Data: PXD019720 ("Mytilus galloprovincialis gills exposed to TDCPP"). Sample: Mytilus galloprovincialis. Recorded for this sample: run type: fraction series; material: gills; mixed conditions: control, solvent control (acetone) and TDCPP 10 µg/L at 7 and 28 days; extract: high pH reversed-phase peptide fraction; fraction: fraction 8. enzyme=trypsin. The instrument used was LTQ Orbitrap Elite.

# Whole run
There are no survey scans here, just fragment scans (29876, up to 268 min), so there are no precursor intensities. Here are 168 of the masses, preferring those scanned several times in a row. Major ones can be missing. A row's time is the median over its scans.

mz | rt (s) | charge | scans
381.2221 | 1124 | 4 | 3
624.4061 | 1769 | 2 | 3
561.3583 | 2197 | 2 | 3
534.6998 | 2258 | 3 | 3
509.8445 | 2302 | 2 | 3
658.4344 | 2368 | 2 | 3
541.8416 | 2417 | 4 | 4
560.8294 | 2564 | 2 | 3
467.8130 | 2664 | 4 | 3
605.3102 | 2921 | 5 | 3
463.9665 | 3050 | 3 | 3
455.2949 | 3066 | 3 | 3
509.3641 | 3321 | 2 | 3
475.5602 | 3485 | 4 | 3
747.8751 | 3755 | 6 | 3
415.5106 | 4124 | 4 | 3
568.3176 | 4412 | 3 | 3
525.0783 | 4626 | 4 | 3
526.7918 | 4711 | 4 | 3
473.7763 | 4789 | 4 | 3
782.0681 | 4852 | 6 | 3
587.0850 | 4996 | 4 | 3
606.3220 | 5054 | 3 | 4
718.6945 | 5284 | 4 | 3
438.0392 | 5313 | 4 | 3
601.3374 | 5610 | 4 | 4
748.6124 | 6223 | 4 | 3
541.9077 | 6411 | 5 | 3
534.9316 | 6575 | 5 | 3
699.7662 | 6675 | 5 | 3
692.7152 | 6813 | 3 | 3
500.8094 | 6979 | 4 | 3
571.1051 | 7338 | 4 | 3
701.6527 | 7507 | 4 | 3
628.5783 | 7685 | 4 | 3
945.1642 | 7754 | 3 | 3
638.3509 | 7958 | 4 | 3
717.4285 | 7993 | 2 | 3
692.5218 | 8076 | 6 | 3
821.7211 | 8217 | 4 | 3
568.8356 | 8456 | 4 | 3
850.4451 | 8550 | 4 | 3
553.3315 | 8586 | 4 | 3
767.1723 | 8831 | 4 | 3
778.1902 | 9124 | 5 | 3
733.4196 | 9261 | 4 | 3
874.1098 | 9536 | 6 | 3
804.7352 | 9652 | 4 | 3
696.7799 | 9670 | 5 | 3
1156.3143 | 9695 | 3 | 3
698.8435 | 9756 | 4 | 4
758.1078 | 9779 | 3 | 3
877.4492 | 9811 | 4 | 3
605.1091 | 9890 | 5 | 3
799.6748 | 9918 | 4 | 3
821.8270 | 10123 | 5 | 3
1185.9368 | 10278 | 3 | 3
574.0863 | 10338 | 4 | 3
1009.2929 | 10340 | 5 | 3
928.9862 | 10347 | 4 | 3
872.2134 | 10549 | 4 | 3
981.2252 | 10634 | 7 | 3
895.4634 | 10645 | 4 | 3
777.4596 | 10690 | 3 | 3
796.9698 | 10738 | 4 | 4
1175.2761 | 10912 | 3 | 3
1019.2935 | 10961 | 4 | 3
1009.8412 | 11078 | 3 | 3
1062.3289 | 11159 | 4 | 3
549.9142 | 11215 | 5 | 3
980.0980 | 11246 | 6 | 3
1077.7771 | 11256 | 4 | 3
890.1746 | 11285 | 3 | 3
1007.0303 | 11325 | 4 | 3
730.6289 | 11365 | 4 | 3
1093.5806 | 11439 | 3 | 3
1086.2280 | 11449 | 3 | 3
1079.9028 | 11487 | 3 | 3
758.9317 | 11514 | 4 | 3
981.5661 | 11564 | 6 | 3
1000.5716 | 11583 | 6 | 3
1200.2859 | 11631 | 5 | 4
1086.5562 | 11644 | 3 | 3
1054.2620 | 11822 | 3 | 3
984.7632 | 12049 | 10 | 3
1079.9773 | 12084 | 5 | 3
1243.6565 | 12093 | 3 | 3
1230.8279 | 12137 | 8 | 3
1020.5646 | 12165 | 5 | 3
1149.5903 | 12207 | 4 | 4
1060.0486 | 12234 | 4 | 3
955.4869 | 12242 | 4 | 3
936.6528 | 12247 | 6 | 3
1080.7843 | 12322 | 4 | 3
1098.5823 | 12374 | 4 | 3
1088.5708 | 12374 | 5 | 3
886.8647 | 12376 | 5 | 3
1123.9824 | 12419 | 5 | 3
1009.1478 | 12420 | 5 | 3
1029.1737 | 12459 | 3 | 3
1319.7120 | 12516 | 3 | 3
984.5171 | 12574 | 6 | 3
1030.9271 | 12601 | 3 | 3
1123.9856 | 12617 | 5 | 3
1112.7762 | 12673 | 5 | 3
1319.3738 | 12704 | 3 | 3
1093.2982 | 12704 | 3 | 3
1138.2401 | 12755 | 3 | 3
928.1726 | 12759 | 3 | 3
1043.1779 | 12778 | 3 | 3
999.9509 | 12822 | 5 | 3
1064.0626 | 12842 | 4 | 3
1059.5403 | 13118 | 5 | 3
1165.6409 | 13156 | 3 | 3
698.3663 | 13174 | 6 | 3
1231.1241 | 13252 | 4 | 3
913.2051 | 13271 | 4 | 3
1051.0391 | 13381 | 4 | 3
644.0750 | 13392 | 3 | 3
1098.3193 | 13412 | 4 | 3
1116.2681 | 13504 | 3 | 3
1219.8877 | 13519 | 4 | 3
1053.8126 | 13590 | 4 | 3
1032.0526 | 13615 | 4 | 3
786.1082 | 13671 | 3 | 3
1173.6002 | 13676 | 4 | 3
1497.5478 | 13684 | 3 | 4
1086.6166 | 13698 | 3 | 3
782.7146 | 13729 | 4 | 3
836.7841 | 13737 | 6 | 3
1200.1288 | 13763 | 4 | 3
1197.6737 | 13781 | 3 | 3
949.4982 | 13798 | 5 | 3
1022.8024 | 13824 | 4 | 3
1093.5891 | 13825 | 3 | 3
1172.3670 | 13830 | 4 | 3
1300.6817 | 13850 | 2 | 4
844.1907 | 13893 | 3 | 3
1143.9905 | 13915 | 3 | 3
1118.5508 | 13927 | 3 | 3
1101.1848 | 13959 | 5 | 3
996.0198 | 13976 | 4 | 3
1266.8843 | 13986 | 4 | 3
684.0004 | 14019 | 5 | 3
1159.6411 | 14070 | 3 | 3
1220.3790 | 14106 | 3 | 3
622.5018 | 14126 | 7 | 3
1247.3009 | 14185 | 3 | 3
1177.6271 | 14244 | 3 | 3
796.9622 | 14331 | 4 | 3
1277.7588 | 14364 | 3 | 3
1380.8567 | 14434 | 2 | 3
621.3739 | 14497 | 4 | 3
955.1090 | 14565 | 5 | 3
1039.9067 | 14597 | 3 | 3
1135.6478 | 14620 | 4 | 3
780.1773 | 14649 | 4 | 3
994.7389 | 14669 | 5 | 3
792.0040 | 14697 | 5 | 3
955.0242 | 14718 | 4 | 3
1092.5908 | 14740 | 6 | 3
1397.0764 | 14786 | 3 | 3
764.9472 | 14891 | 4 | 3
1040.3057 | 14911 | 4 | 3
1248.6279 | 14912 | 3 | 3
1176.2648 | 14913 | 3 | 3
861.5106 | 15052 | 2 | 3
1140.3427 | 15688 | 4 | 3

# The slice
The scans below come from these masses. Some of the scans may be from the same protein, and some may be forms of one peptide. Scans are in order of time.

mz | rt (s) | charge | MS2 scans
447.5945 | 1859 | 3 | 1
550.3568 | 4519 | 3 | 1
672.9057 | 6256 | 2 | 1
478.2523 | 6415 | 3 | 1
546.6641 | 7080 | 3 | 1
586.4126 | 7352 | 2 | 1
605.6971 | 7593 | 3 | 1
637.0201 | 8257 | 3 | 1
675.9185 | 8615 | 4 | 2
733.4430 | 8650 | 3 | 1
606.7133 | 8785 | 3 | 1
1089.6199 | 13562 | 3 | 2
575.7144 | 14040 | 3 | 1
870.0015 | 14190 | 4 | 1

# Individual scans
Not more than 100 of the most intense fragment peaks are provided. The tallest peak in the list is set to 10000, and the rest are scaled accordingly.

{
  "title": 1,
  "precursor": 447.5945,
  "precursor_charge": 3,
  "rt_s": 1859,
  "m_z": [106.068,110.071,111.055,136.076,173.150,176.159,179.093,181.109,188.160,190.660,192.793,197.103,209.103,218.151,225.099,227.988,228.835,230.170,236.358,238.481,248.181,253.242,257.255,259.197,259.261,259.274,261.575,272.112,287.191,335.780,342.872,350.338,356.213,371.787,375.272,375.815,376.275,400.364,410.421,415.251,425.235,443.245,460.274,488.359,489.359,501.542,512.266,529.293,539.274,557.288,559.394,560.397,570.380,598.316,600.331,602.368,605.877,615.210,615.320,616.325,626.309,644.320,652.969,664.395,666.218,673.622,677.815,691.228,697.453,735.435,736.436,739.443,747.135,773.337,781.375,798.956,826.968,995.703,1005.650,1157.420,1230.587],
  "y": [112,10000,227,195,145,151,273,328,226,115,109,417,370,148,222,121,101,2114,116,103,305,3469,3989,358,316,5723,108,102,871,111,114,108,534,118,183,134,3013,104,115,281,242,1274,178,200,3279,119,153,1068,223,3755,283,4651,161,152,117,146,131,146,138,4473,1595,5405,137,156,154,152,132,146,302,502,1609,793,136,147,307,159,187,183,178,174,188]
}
Peptide: [+229.1629]-GS[-18.0106]SNSHAIK[+229.1629]
Certainty: 75%
Also possible: [+229.1629]-GSS[-18.0106]NSHAIK[+229.1629] (prob. 15%)
Annotation (top candidate): immonium H = 110.07; internal HA-CO = 181.11; internal SH-CO = 197.10; internal HA = 209.10; internal SH = 225.10; intact tag = 230.17; a1 = 259.20; b1 = 287.19; b2 = 356.21; y1 = 376.28; a3 = 415.25; b3-H2O = 425.24; b3 = 443.25; y2 = 489.36; a4 = 529.29; b4-H2O = 539.27; b4 = 557.29; y3 = 560.40; a5 = 616.33; b5-H2O = 626.31; b5 = 644.32; y4 = 697.45; b6 = 781.38

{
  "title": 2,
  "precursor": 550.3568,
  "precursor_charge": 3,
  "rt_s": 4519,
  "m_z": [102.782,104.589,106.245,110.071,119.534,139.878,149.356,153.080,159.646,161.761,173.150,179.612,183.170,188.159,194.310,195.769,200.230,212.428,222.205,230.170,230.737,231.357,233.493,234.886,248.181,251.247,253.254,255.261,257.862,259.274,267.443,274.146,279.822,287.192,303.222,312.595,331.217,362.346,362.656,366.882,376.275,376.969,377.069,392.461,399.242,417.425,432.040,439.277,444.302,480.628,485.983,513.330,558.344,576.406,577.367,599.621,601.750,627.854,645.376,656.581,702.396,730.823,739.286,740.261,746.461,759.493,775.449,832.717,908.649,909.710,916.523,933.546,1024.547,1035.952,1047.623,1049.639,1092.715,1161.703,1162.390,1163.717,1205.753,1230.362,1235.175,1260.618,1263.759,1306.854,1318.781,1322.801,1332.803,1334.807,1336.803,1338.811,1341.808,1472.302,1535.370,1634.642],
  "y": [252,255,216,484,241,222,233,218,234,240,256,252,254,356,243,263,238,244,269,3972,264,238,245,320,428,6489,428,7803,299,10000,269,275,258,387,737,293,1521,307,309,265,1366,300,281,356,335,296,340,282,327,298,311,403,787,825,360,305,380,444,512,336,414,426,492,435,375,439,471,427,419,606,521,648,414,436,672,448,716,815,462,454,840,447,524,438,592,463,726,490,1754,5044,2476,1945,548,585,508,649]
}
Peptide: [+229.1629]-TINSGTLK[+229.1629]K[+229.1629]
Certainty: 90%
Also possible: none found
Annotation: intact tag = 230.17; a1 = 303.22; b1 = 331.22; y1 = 376.28; b2 = 444.30; b3 = 558.34; b4 = 645.38; b5 = 702.40; b7 = 916.52; y7 = 1205.75

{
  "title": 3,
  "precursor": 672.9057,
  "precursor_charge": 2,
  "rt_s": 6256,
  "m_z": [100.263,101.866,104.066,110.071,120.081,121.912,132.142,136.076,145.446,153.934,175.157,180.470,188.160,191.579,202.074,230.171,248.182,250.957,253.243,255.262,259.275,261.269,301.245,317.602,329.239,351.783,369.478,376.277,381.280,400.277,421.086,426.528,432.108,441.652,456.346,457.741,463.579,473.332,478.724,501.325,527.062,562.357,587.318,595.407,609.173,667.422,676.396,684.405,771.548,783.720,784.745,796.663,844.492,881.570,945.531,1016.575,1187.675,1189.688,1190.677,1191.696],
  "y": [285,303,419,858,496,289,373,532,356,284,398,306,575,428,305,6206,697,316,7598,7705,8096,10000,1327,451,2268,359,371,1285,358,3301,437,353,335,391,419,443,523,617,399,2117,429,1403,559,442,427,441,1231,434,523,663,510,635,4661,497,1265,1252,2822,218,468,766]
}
Peptide: [+229.1629]-VATPANWK[+229.1629]
Certainty: 99%
Also possible: none found
Annotation: intact tag = 230.17; a1 = 301.25; b1 = 329.24; y1 = 376.28; b2 = 400.28; a3 = 473.33; b3 = 501.33; y2 = 562.36; y3 = 676.40; y5 = 844.49; y6 = 945.53; y7 = 1016.58

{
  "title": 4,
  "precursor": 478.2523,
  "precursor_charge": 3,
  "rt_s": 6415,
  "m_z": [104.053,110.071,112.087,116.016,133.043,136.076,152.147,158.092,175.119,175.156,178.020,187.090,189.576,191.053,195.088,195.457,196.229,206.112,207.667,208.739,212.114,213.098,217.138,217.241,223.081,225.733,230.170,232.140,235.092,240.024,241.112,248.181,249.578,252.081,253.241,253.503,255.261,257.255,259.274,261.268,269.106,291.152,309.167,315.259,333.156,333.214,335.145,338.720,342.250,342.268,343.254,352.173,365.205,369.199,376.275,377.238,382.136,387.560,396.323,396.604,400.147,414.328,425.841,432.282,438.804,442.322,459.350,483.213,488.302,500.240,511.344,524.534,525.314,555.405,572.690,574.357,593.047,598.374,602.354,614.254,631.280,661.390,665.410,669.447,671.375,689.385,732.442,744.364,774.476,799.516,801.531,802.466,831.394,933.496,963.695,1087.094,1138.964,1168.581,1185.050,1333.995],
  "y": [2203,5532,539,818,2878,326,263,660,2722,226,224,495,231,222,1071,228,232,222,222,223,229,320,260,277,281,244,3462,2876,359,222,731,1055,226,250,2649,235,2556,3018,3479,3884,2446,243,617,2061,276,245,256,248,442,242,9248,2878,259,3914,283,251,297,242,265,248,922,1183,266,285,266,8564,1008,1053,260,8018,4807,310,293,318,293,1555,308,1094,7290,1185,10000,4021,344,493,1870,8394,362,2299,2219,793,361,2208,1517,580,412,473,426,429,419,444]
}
Peptide: [+229.1629]-LVC[+57.0215]SLMMHGR
Certainty: 99%
Also possible: none found
Annotation: immonium M = 104.05; immonium H = 110.07; immonium R-NH3 = 112.09; immonium C(cam) = 133.04; y1-NH3 = 158.09; y1 = 175.12; internal HG = 195.09; intact tag = 230.17; y2 = 232.14; internal MH-CO = 241.11; internal MH = 269.11; a1 = 315.26; b1 = 343.25; y3-NH3 = 352.17; y3 = 369.20; internal MMH = 400.15; a2 = 414.33; b2 = 442.32; y4-NH3 = 483.21; y4 = 500.24; a3 = 574.36; b3 = 602.35; y5-NH3 = 614.25; y5 = 631.28; a4 = 661.39; b4-H2O = 671.38; b4 = 689.39; y6 = 744.36; a5 = 774.48; b5 = 802.47; y7 = 831.39

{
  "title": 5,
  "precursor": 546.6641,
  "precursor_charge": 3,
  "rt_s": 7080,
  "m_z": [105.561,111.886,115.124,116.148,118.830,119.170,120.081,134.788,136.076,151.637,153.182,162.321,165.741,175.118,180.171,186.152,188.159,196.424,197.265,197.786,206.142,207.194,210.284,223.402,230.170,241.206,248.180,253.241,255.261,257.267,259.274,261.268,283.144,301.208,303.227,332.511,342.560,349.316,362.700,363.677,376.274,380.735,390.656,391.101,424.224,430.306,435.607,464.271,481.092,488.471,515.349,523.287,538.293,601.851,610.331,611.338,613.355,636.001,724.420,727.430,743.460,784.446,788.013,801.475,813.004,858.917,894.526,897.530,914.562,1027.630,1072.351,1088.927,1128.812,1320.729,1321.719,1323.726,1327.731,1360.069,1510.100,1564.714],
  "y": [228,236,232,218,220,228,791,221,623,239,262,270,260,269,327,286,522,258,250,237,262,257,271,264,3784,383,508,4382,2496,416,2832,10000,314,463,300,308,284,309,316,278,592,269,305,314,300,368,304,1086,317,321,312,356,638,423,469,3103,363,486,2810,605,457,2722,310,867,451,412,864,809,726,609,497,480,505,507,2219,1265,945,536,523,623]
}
Peptide: [+229.1629]-AYFIIGPDRK[+229.1629]
Certainty: 99%
Also possible: none found
Annotation: immonium F = 120.08; immonium Y = 136.08; intact tag = 230.17; b1 = 301.21; y1 = 376.27; internal YFI = 424.22; b2 = 464.27; y2-NH3 = 515.35; b3 = 611.34; b4 = 724.42; y4-NH3 = 727.43; y5-NH3 = 784.45; y5 = 801.48; b6 = 894.53; y6-NH3 = 897.53; y6 = 914.56

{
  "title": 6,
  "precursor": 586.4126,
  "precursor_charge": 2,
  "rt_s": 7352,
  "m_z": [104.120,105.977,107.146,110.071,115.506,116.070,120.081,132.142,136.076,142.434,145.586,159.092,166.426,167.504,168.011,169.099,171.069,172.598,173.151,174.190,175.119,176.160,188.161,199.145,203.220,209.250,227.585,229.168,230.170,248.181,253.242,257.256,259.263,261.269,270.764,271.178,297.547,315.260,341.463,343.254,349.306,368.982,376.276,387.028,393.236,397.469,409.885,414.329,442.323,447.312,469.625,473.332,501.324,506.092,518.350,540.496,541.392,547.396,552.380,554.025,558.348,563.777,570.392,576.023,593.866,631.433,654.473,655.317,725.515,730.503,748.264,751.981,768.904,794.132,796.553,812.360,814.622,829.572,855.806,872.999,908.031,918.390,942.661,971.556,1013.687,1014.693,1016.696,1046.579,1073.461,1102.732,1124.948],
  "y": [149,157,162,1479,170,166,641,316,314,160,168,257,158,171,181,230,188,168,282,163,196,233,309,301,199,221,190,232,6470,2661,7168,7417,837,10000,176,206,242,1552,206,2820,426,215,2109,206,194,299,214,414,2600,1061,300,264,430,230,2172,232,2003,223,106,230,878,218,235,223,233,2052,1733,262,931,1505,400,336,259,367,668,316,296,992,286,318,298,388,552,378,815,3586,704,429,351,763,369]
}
Peptide: [+229.1629]-LVVIAAK[+229.1629]
Certainty: 99%
Also possible: none found
Annotation: intact tag = 230.17; a1 = 315.26; b1 = 343.25; y1 = 376.28; a2 = 414.33; b2 = 442.32; y2 = 447.31; y3-NH3 = 501.32; y3 = 518.35; b3 = 541.39; y4 = 631.43; b4 = 654.47; b5 = 725.52; y5 = 730.50; b6 = 796.55; y6 = 829.57

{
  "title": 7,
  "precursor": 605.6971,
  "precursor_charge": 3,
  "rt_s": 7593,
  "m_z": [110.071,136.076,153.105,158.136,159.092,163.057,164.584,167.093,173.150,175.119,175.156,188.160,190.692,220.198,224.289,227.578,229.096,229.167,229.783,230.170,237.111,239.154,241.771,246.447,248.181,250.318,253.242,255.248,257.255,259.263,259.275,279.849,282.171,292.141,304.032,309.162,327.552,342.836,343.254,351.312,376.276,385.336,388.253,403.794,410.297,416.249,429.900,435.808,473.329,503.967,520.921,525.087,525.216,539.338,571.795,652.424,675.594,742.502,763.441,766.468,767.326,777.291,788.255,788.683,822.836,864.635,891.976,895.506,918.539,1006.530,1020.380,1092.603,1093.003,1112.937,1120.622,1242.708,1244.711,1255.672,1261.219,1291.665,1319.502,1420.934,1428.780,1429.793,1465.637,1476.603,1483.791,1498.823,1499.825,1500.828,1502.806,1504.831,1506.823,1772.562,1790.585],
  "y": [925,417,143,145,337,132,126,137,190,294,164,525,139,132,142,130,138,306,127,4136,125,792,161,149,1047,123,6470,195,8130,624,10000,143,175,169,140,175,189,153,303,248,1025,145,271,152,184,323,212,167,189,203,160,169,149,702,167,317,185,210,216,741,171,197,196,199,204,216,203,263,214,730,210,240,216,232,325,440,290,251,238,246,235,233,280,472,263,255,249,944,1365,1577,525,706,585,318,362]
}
Peptide: [+229.1629]-WFK[+229.1629]ENIYK[+229.1629]
Certainty: 90%
Also possible: none found
Annotation: immonium Y = 136.08; immonium W = 159.09; intact tag = 230.17; y1 = 376.28; a1 = 388.25; b1 = 416.25; y2 = 539.34; y3 = 652.42; y4 = 766.47; y5 = 895.51

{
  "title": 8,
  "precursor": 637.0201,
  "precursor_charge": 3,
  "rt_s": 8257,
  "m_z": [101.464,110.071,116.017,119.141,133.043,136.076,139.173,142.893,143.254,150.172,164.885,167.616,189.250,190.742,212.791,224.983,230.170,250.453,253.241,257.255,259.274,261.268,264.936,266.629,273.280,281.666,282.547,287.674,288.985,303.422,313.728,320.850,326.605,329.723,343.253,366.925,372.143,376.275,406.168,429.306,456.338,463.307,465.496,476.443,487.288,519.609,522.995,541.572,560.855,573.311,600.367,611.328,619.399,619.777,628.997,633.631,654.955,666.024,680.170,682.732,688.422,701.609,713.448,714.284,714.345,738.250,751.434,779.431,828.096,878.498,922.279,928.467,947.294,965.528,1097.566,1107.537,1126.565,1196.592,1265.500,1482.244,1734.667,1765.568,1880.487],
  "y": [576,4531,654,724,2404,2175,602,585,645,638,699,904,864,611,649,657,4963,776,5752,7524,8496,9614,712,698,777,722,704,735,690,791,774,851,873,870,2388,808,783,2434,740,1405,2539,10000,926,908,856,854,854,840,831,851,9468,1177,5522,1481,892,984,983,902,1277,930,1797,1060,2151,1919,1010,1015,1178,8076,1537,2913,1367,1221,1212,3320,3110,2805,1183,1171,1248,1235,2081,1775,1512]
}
Peptide: [+229.1629]-LLYC[+57.0215]VSC[+57.0215]AIHSK[+229.1629]
Certainty: 99%
Also possible: none found
Annotation: immonium H = 110.07; immonium C(cam) = 133.04; immonium Y = 136.08; intact tag = 230.17; b1 = 343.25; y1 = 376.28; b2 = 456.34; y2 = 463.31; y3 = 600.37; b3 = 619.40; y4 = 713.45; a4 = 751.43; b4 = 779.43; b5 = 878.50; b6 = 965.53; b8 = 1196.59

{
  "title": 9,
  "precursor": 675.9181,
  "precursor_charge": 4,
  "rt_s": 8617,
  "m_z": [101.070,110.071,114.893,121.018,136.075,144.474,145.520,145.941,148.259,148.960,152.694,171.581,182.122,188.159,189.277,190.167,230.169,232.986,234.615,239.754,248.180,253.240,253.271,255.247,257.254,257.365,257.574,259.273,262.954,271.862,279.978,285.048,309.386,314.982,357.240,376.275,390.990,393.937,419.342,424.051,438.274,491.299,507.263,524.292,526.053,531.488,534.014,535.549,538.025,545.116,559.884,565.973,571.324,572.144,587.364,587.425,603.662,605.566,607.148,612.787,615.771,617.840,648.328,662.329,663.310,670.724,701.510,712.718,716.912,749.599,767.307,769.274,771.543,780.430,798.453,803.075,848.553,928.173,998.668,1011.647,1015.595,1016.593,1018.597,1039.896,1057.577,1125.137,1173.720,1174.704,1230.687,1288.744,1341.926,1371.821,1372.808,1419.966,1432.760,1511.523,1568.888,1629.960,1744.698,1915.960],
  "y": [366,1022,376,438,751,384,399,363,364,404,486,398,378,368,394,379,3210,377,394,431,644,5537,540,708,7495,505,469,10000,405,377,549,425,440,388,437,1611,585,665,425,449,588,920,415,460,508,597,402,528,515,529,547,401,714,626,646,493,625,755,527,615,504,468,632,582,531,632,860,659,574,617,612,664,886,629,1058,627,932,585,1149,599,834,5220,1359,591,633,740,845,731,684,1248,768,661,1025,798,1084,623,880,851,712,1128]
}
Peptide: [+229.1629]-K[+229.1629]LAVQLGMLDPVEK[+229.1629]DK[+229.1629]
Certainty: 90%
Also possible: none found
Annotation: immonium Q = 101.07; intact tag = 230.17; y1 = 376.28; y2 = 491.30; y6^2 = 587.36; b1 = 587.43; b3 = 771.54; y3 = 848.55; b5 = 998.67; y6 = 1173.72; y7 = 1288.74

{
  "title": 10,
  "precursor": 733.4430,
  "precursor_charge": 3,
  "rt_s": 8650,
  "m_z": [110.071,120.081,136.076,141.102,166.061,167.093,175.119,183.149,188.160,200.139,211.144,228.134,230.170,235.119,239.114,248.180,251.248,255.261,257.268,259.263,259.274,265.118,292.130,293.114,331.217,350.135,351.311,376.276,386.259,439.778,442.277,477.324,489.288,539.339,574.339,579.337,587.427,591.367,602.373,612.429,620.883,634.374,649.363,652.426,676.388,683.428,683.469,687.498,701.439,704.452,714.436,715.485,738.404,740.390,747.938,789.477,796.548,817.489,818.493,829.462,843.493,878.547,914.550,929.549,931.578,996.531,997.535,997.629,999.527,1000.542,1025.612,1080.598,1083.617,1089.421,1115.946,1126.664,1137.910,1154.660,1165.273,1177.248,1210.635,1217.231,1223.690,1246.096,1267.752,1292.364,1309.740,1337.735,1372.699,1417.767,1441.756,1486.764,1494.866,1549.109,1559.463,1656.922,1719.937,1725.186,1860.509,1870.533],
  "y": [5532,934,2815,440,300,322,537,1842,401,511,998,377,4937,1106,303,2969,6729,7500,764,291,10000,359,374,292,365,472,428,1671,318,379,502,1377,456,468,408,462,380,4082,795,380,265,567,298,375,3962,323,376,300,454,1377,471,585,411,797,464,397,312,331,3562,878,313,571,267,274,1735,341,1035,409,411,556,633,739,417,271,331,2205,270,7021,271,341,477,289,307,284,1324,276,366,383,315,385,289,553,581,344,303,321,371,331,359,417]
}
Peptide: [+229.1629]-K[+229.1629]QYFEIININTK[+229.1629]
Certainty: 99%
Also possible: none found
Annotation: immonium F = 120.08; immonium Y = 136.08; intact tag = 230.17; y1 = 376.28; b3^2 = 439.78; y2 = 477.32; y3-NH3 = 574.34; b1 = 587.43; y3 = 591.37; b6^2 = 634.37; a2 = 687.50; y4 = 704.45; b2 = 715.49; b8^2 = 747.94; y5 = 818.49; b3 = 878.55; y6-NH3 = 914.55; y6 = 931.58; a4 = 997.63; b4 = 1025.61; a5 = 1126.66; b5 = 1154.66; b6 = 1267.75; b8 = 1494.87

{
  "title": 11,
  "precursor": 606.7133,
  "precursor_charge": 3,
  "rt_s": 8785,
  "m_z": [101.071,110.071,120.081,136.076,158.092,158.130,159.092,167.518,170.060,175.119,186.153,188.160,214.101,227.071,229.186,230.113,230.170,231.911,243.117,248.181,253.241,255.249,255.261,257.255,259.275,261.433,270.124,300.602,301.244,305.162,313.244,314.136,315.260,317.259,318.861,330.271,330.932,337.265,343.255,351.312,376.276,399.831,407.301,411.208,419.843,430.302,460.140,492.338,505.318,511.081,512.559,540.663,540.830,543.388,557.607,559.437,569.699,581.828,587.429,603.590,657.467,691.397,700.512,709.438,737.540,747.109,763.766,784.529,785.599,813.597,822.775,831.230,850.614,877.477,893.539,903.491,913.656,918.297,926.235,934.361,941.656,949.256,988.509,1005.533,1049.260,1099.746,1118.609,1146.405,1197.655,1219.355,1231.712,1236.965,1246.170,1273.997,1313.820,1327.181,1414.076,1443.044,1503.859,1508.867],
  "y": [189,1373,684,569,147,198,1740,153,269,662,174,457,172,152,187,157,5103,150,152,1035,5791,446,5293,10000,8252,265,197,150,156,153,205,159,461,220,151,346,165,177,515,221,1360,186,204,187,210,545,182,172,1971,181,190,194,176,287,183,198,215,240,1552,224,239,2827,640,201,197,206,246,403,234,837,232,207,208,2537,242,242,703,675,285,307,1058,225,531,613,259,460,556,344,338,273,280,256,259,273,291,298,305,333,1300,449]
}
Peptide: [+229.1629]-K[+229.1629]ILQWWEK[+229.1629]
Certainty: 99%
Also possible: none found
Annotation: immonium Q = 101.07; immonium W = 159.09; intact tag = 230.17; y1 = 376.28; b3^2 = 407.30; y2 = 505.32; a1 = 559.44; b1 = 587.43; y3 = 691.40; b2 = 700.51; a3 = 785.60; b3 = 813.60; y4 = 877.48; a4 = 913.66; b4 = 941.66; y5-NH3 = 988.51; y5 = 1005.53; y7 = 1231.71; b6 = 1313.82

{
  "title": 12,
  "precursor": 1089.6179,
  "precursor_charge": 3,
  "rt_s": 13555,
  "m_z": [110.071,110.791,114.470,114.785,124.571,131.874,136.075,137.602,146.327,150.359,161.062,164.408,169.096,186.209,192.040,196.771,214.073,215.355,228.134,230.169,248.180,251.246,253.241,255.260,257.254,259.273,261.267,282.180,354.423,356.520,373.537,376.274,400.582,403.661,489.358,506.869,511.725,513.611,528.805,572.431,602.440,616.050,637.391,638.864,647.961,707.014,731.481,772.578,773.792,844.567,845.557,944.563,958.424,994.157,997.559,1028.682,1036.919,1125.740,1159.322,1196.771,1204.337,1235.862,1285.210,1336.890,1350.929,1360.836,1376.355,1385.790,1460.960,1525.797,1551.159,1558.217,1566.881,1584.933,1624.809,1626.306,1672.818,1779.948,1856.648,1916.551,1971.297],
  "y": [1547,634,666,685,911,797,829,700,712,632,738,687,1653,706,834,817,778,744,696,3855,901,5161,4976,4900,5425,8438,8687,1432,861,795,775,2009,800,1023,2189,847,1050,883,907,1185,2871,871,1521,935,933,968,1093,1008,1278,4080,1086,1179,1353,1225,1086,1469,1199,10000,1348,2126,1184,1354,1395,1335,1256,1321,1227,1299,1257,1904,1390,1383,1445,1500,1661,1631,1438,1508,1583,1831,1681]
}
Peptide: [+229.1629]-GGLK[+229.1629]DQC[+57.0215]TSFINQYAPAILELLK[+229.1629]
Certainty: 90%
Also possible: none found
Annotation: immonium Y = 136.08; intact tag = 230.17; internal PAI = 282.18; y1 = 376.27; y2 = 489.36; y3 = 602.44; internal PAILEL = 637.39; y4 = 731.48; y5 = 844.57; y7 = 1028.68; y8 = 1125.74; y9 = 1196.77; b12 = 1779.95

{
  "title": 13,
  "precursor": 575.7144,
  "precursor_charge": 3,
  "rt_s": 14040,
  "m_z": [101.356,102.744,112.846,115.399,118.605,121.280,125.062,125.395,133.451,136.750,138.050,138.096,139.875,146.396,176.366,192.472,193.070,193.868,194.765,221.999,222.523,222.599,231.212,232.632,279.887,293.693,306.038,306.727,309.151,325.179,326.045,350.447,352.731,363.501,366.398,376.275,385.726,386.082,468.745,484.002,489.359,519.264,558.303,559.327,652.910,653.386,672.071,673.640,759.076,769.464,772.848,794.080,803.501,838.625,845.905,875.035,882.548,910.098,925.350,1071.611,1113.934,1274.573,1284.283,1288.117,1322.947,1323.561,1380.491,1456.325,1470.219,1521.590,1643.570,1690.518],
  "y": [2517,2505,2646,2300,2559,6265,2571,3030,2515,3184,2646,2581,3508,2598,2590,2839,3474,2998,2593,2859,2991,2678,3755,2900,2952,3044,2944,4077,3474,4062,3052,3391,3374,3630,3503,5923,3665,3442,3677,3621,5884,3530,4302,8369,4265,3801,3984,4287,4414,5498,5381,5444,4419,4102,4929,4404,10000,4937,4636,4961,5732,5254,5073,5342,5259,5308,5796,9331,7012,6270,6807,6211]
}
Peptide: [+229.1629]-TDLPLLLQLLK[+229.1629]
Certainty: 70%
Also possible: another sequence or form (prob. 30%)
Annotation: y1 = 376.28; y2 = 489.36; b3 = 559.33; b5 = 769.46; b6 = 882.55

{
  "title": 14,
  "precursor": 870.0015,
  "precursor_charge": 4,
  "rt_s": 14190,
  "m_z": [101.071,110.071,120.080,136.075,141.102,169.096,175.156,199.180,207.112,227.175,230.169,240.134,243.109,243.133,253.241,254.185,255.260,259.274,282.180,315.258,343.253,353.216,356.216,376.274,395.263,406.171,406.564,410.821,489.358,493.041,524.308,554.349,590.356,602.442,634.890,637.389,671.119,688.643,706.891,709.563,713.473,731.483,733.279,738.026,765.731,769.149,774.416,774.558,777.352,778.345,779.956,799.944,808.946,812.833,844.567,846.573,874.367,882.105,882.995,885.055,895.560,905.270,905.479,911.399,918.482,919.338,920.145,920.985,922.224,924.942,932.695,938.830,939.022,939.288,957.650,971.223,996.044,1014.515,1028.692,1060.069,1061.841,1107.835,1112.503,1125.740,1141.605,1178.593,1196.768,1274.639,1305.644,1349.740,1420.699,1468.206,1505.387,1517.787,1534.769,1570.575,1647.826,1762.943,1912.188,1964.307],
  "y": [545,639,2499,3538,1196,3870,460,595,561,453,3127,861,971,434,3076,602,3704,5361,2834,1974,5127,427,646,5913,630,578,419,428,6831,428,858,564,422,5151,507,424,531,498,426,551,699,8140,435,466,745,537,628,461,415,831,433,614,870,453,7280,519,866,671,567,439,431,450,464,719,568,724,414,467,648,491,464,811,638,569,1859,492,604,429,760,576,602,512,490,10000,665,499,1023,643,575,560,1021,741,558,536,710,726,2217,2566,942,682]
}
Compared with scan 12, this peptide measures about 210.15 Da heavier. Recurring here: scan 12's y1, y2, y3, y4, y5, y7, y8 and y9.
Peptide: [+229.1629]-LPGGLK[+229.1629]DQC[+57.0215]TSFINQYAPAILELLK[+229.1629]
Certainty: 99%
Also possible: none found
Annotation: immonium Q = 101.07; immonium F = 120.08; immonium Y = 136.08; internal AP-CO = 141.10; internal AP = 169.10; internal IL-CO = 199.18; internal IL = 227.18; intact tag = 230.17; internal APA = 240.13; internal NQ = 243.11; internal LE = 243.13; internal PAI = 282.18; a1 = 315.26; b1 = 343.25; internal APAI = 353.22; internal ILE = 356.22; y1 = 376.27; internal PAIL = 395.26; internal NQY = 406.17; y2 = 489.36; internal PAILE = 524.31; b4 = 554.35; y3 = 602.44; internal PAILEL = 637.39; y4-H2O = 713.47; y4 = 731.48; y5 = 844.57; y6 = 957.65; y7 = 1028.69; y8 = 1125.74; y9 = 1196.77; b12 = 1762.94

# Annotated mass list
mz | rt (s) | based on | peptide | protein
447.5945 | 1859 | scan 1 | [+229.1629]-GS[-18.0106]SNSHAIK[+229.1629] (site uncertain) | Small subunit ribosomal protein S5e (A0A8B6CES0)
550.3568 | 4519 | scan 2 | [+229.1629]-TINSGTLK[+229.1629]K[+229.1629] | S-phase kinase-associated protein 1 (A0A8B6GBX1)
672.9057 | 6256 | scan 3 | [+229.1629]-VATPANWK[+229.1629] | Peroxiredoxin 6, 1-Cys peroxiredoxin (A0A8B6FA66)
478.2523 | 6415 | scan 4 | [+229.1629]-LVC[+57.0215]SLMMHGR | Small subunit ribosomal protein S5e (A0A8B6CES0)
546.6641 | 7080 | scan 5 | [+229.1629]-AYFIIGPDRK[+229.1629] | Peroxiredoxin 6, 1-Cys peroxiredoxin (A0A8B6FA66)
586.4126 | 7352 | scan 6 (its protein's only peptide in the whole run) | [+229.1629]-LVVIAAK[+229.1629] | RRM domain-containing protein (A0A8B6ER87) (rests on one peptide)
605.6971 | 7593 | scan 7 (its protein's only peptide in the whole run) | [+229.1629]-WFK[+229.1629]ENIYK[+229.1629] | UspA domain-containing protein (A0A8B6DM95) (rests on one peptide)
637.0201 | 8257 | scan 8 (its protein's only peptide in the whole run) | [+229.1629]-LLYC[+57.0215]VSC[+57.0215]AIHSK[+229.1629] | 40S ribosomal protein S26 (A0A8B6EK07) (rests on one peptide)
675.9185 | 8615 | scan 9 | [+229.1629]-K[+229.1629]LAVQLGMLDPVEK[+229.1629]DK[+229.1629] | Peroxiredoxin 6, 1-Cys peroxiredoxin (A0A8B6FA66)
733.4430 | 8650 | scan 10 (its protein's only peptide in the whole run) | [+229.1629]-K[+229.1629]QYFEIININTK[+229.1629] | Uncharacterized protein (A0A8B6BQZ4) (rests on one peptide)
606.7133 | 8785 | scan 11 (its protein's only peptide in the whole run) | [+229.1629]-K[+229.1629]ILQWWEK[+229.1629] | EF-hand domain-containing protein (A0A8B6EPJ8) (rests on one peptide)
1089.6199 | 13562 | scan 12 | [+229.1629]-GGLK[+229.1629]DQC[+57.0215]TSFINQYAPAILELLK[+229.1629] | Saposin (A0A8B6D0W8)
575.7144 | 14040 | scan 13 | [+229.1629]-TDLPLLLQLLK[+229.1629] (uncertain) | Saposin (A0A8B6D0W8), if the peptide is right
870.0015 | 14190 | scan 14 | [+229.1629]-LPGGLK[+229.1629]DQC[+57.0215]TSFINQYAPAILELLK[+229.1629] | Saposin (A0A8B6D0W8)

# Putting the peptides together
- Scans 1 and 4: 2 peptides of Small subunit ribosomal protein S5e (MGAL_10B090487, A0A8B6CES0). These scans cover residues 73-82 and 184-192 of its 205 residues.
- Scans 3, 5 and 9: 3 peptides of Peroxiredoxin 6, 1-Cys peroxiredoxin (MGAL_10B004040, A0A8B6FA66). These scans cover residues 113-128, 137-146 and 179-186 of its 227 residues.
- Scans 12 and 14: 2 peptides of Saposin (MGAL_10B011361, A0A8B6D0W8). These scans cover residues 424-448 of its 808 residues. Scan 13 may belong here too.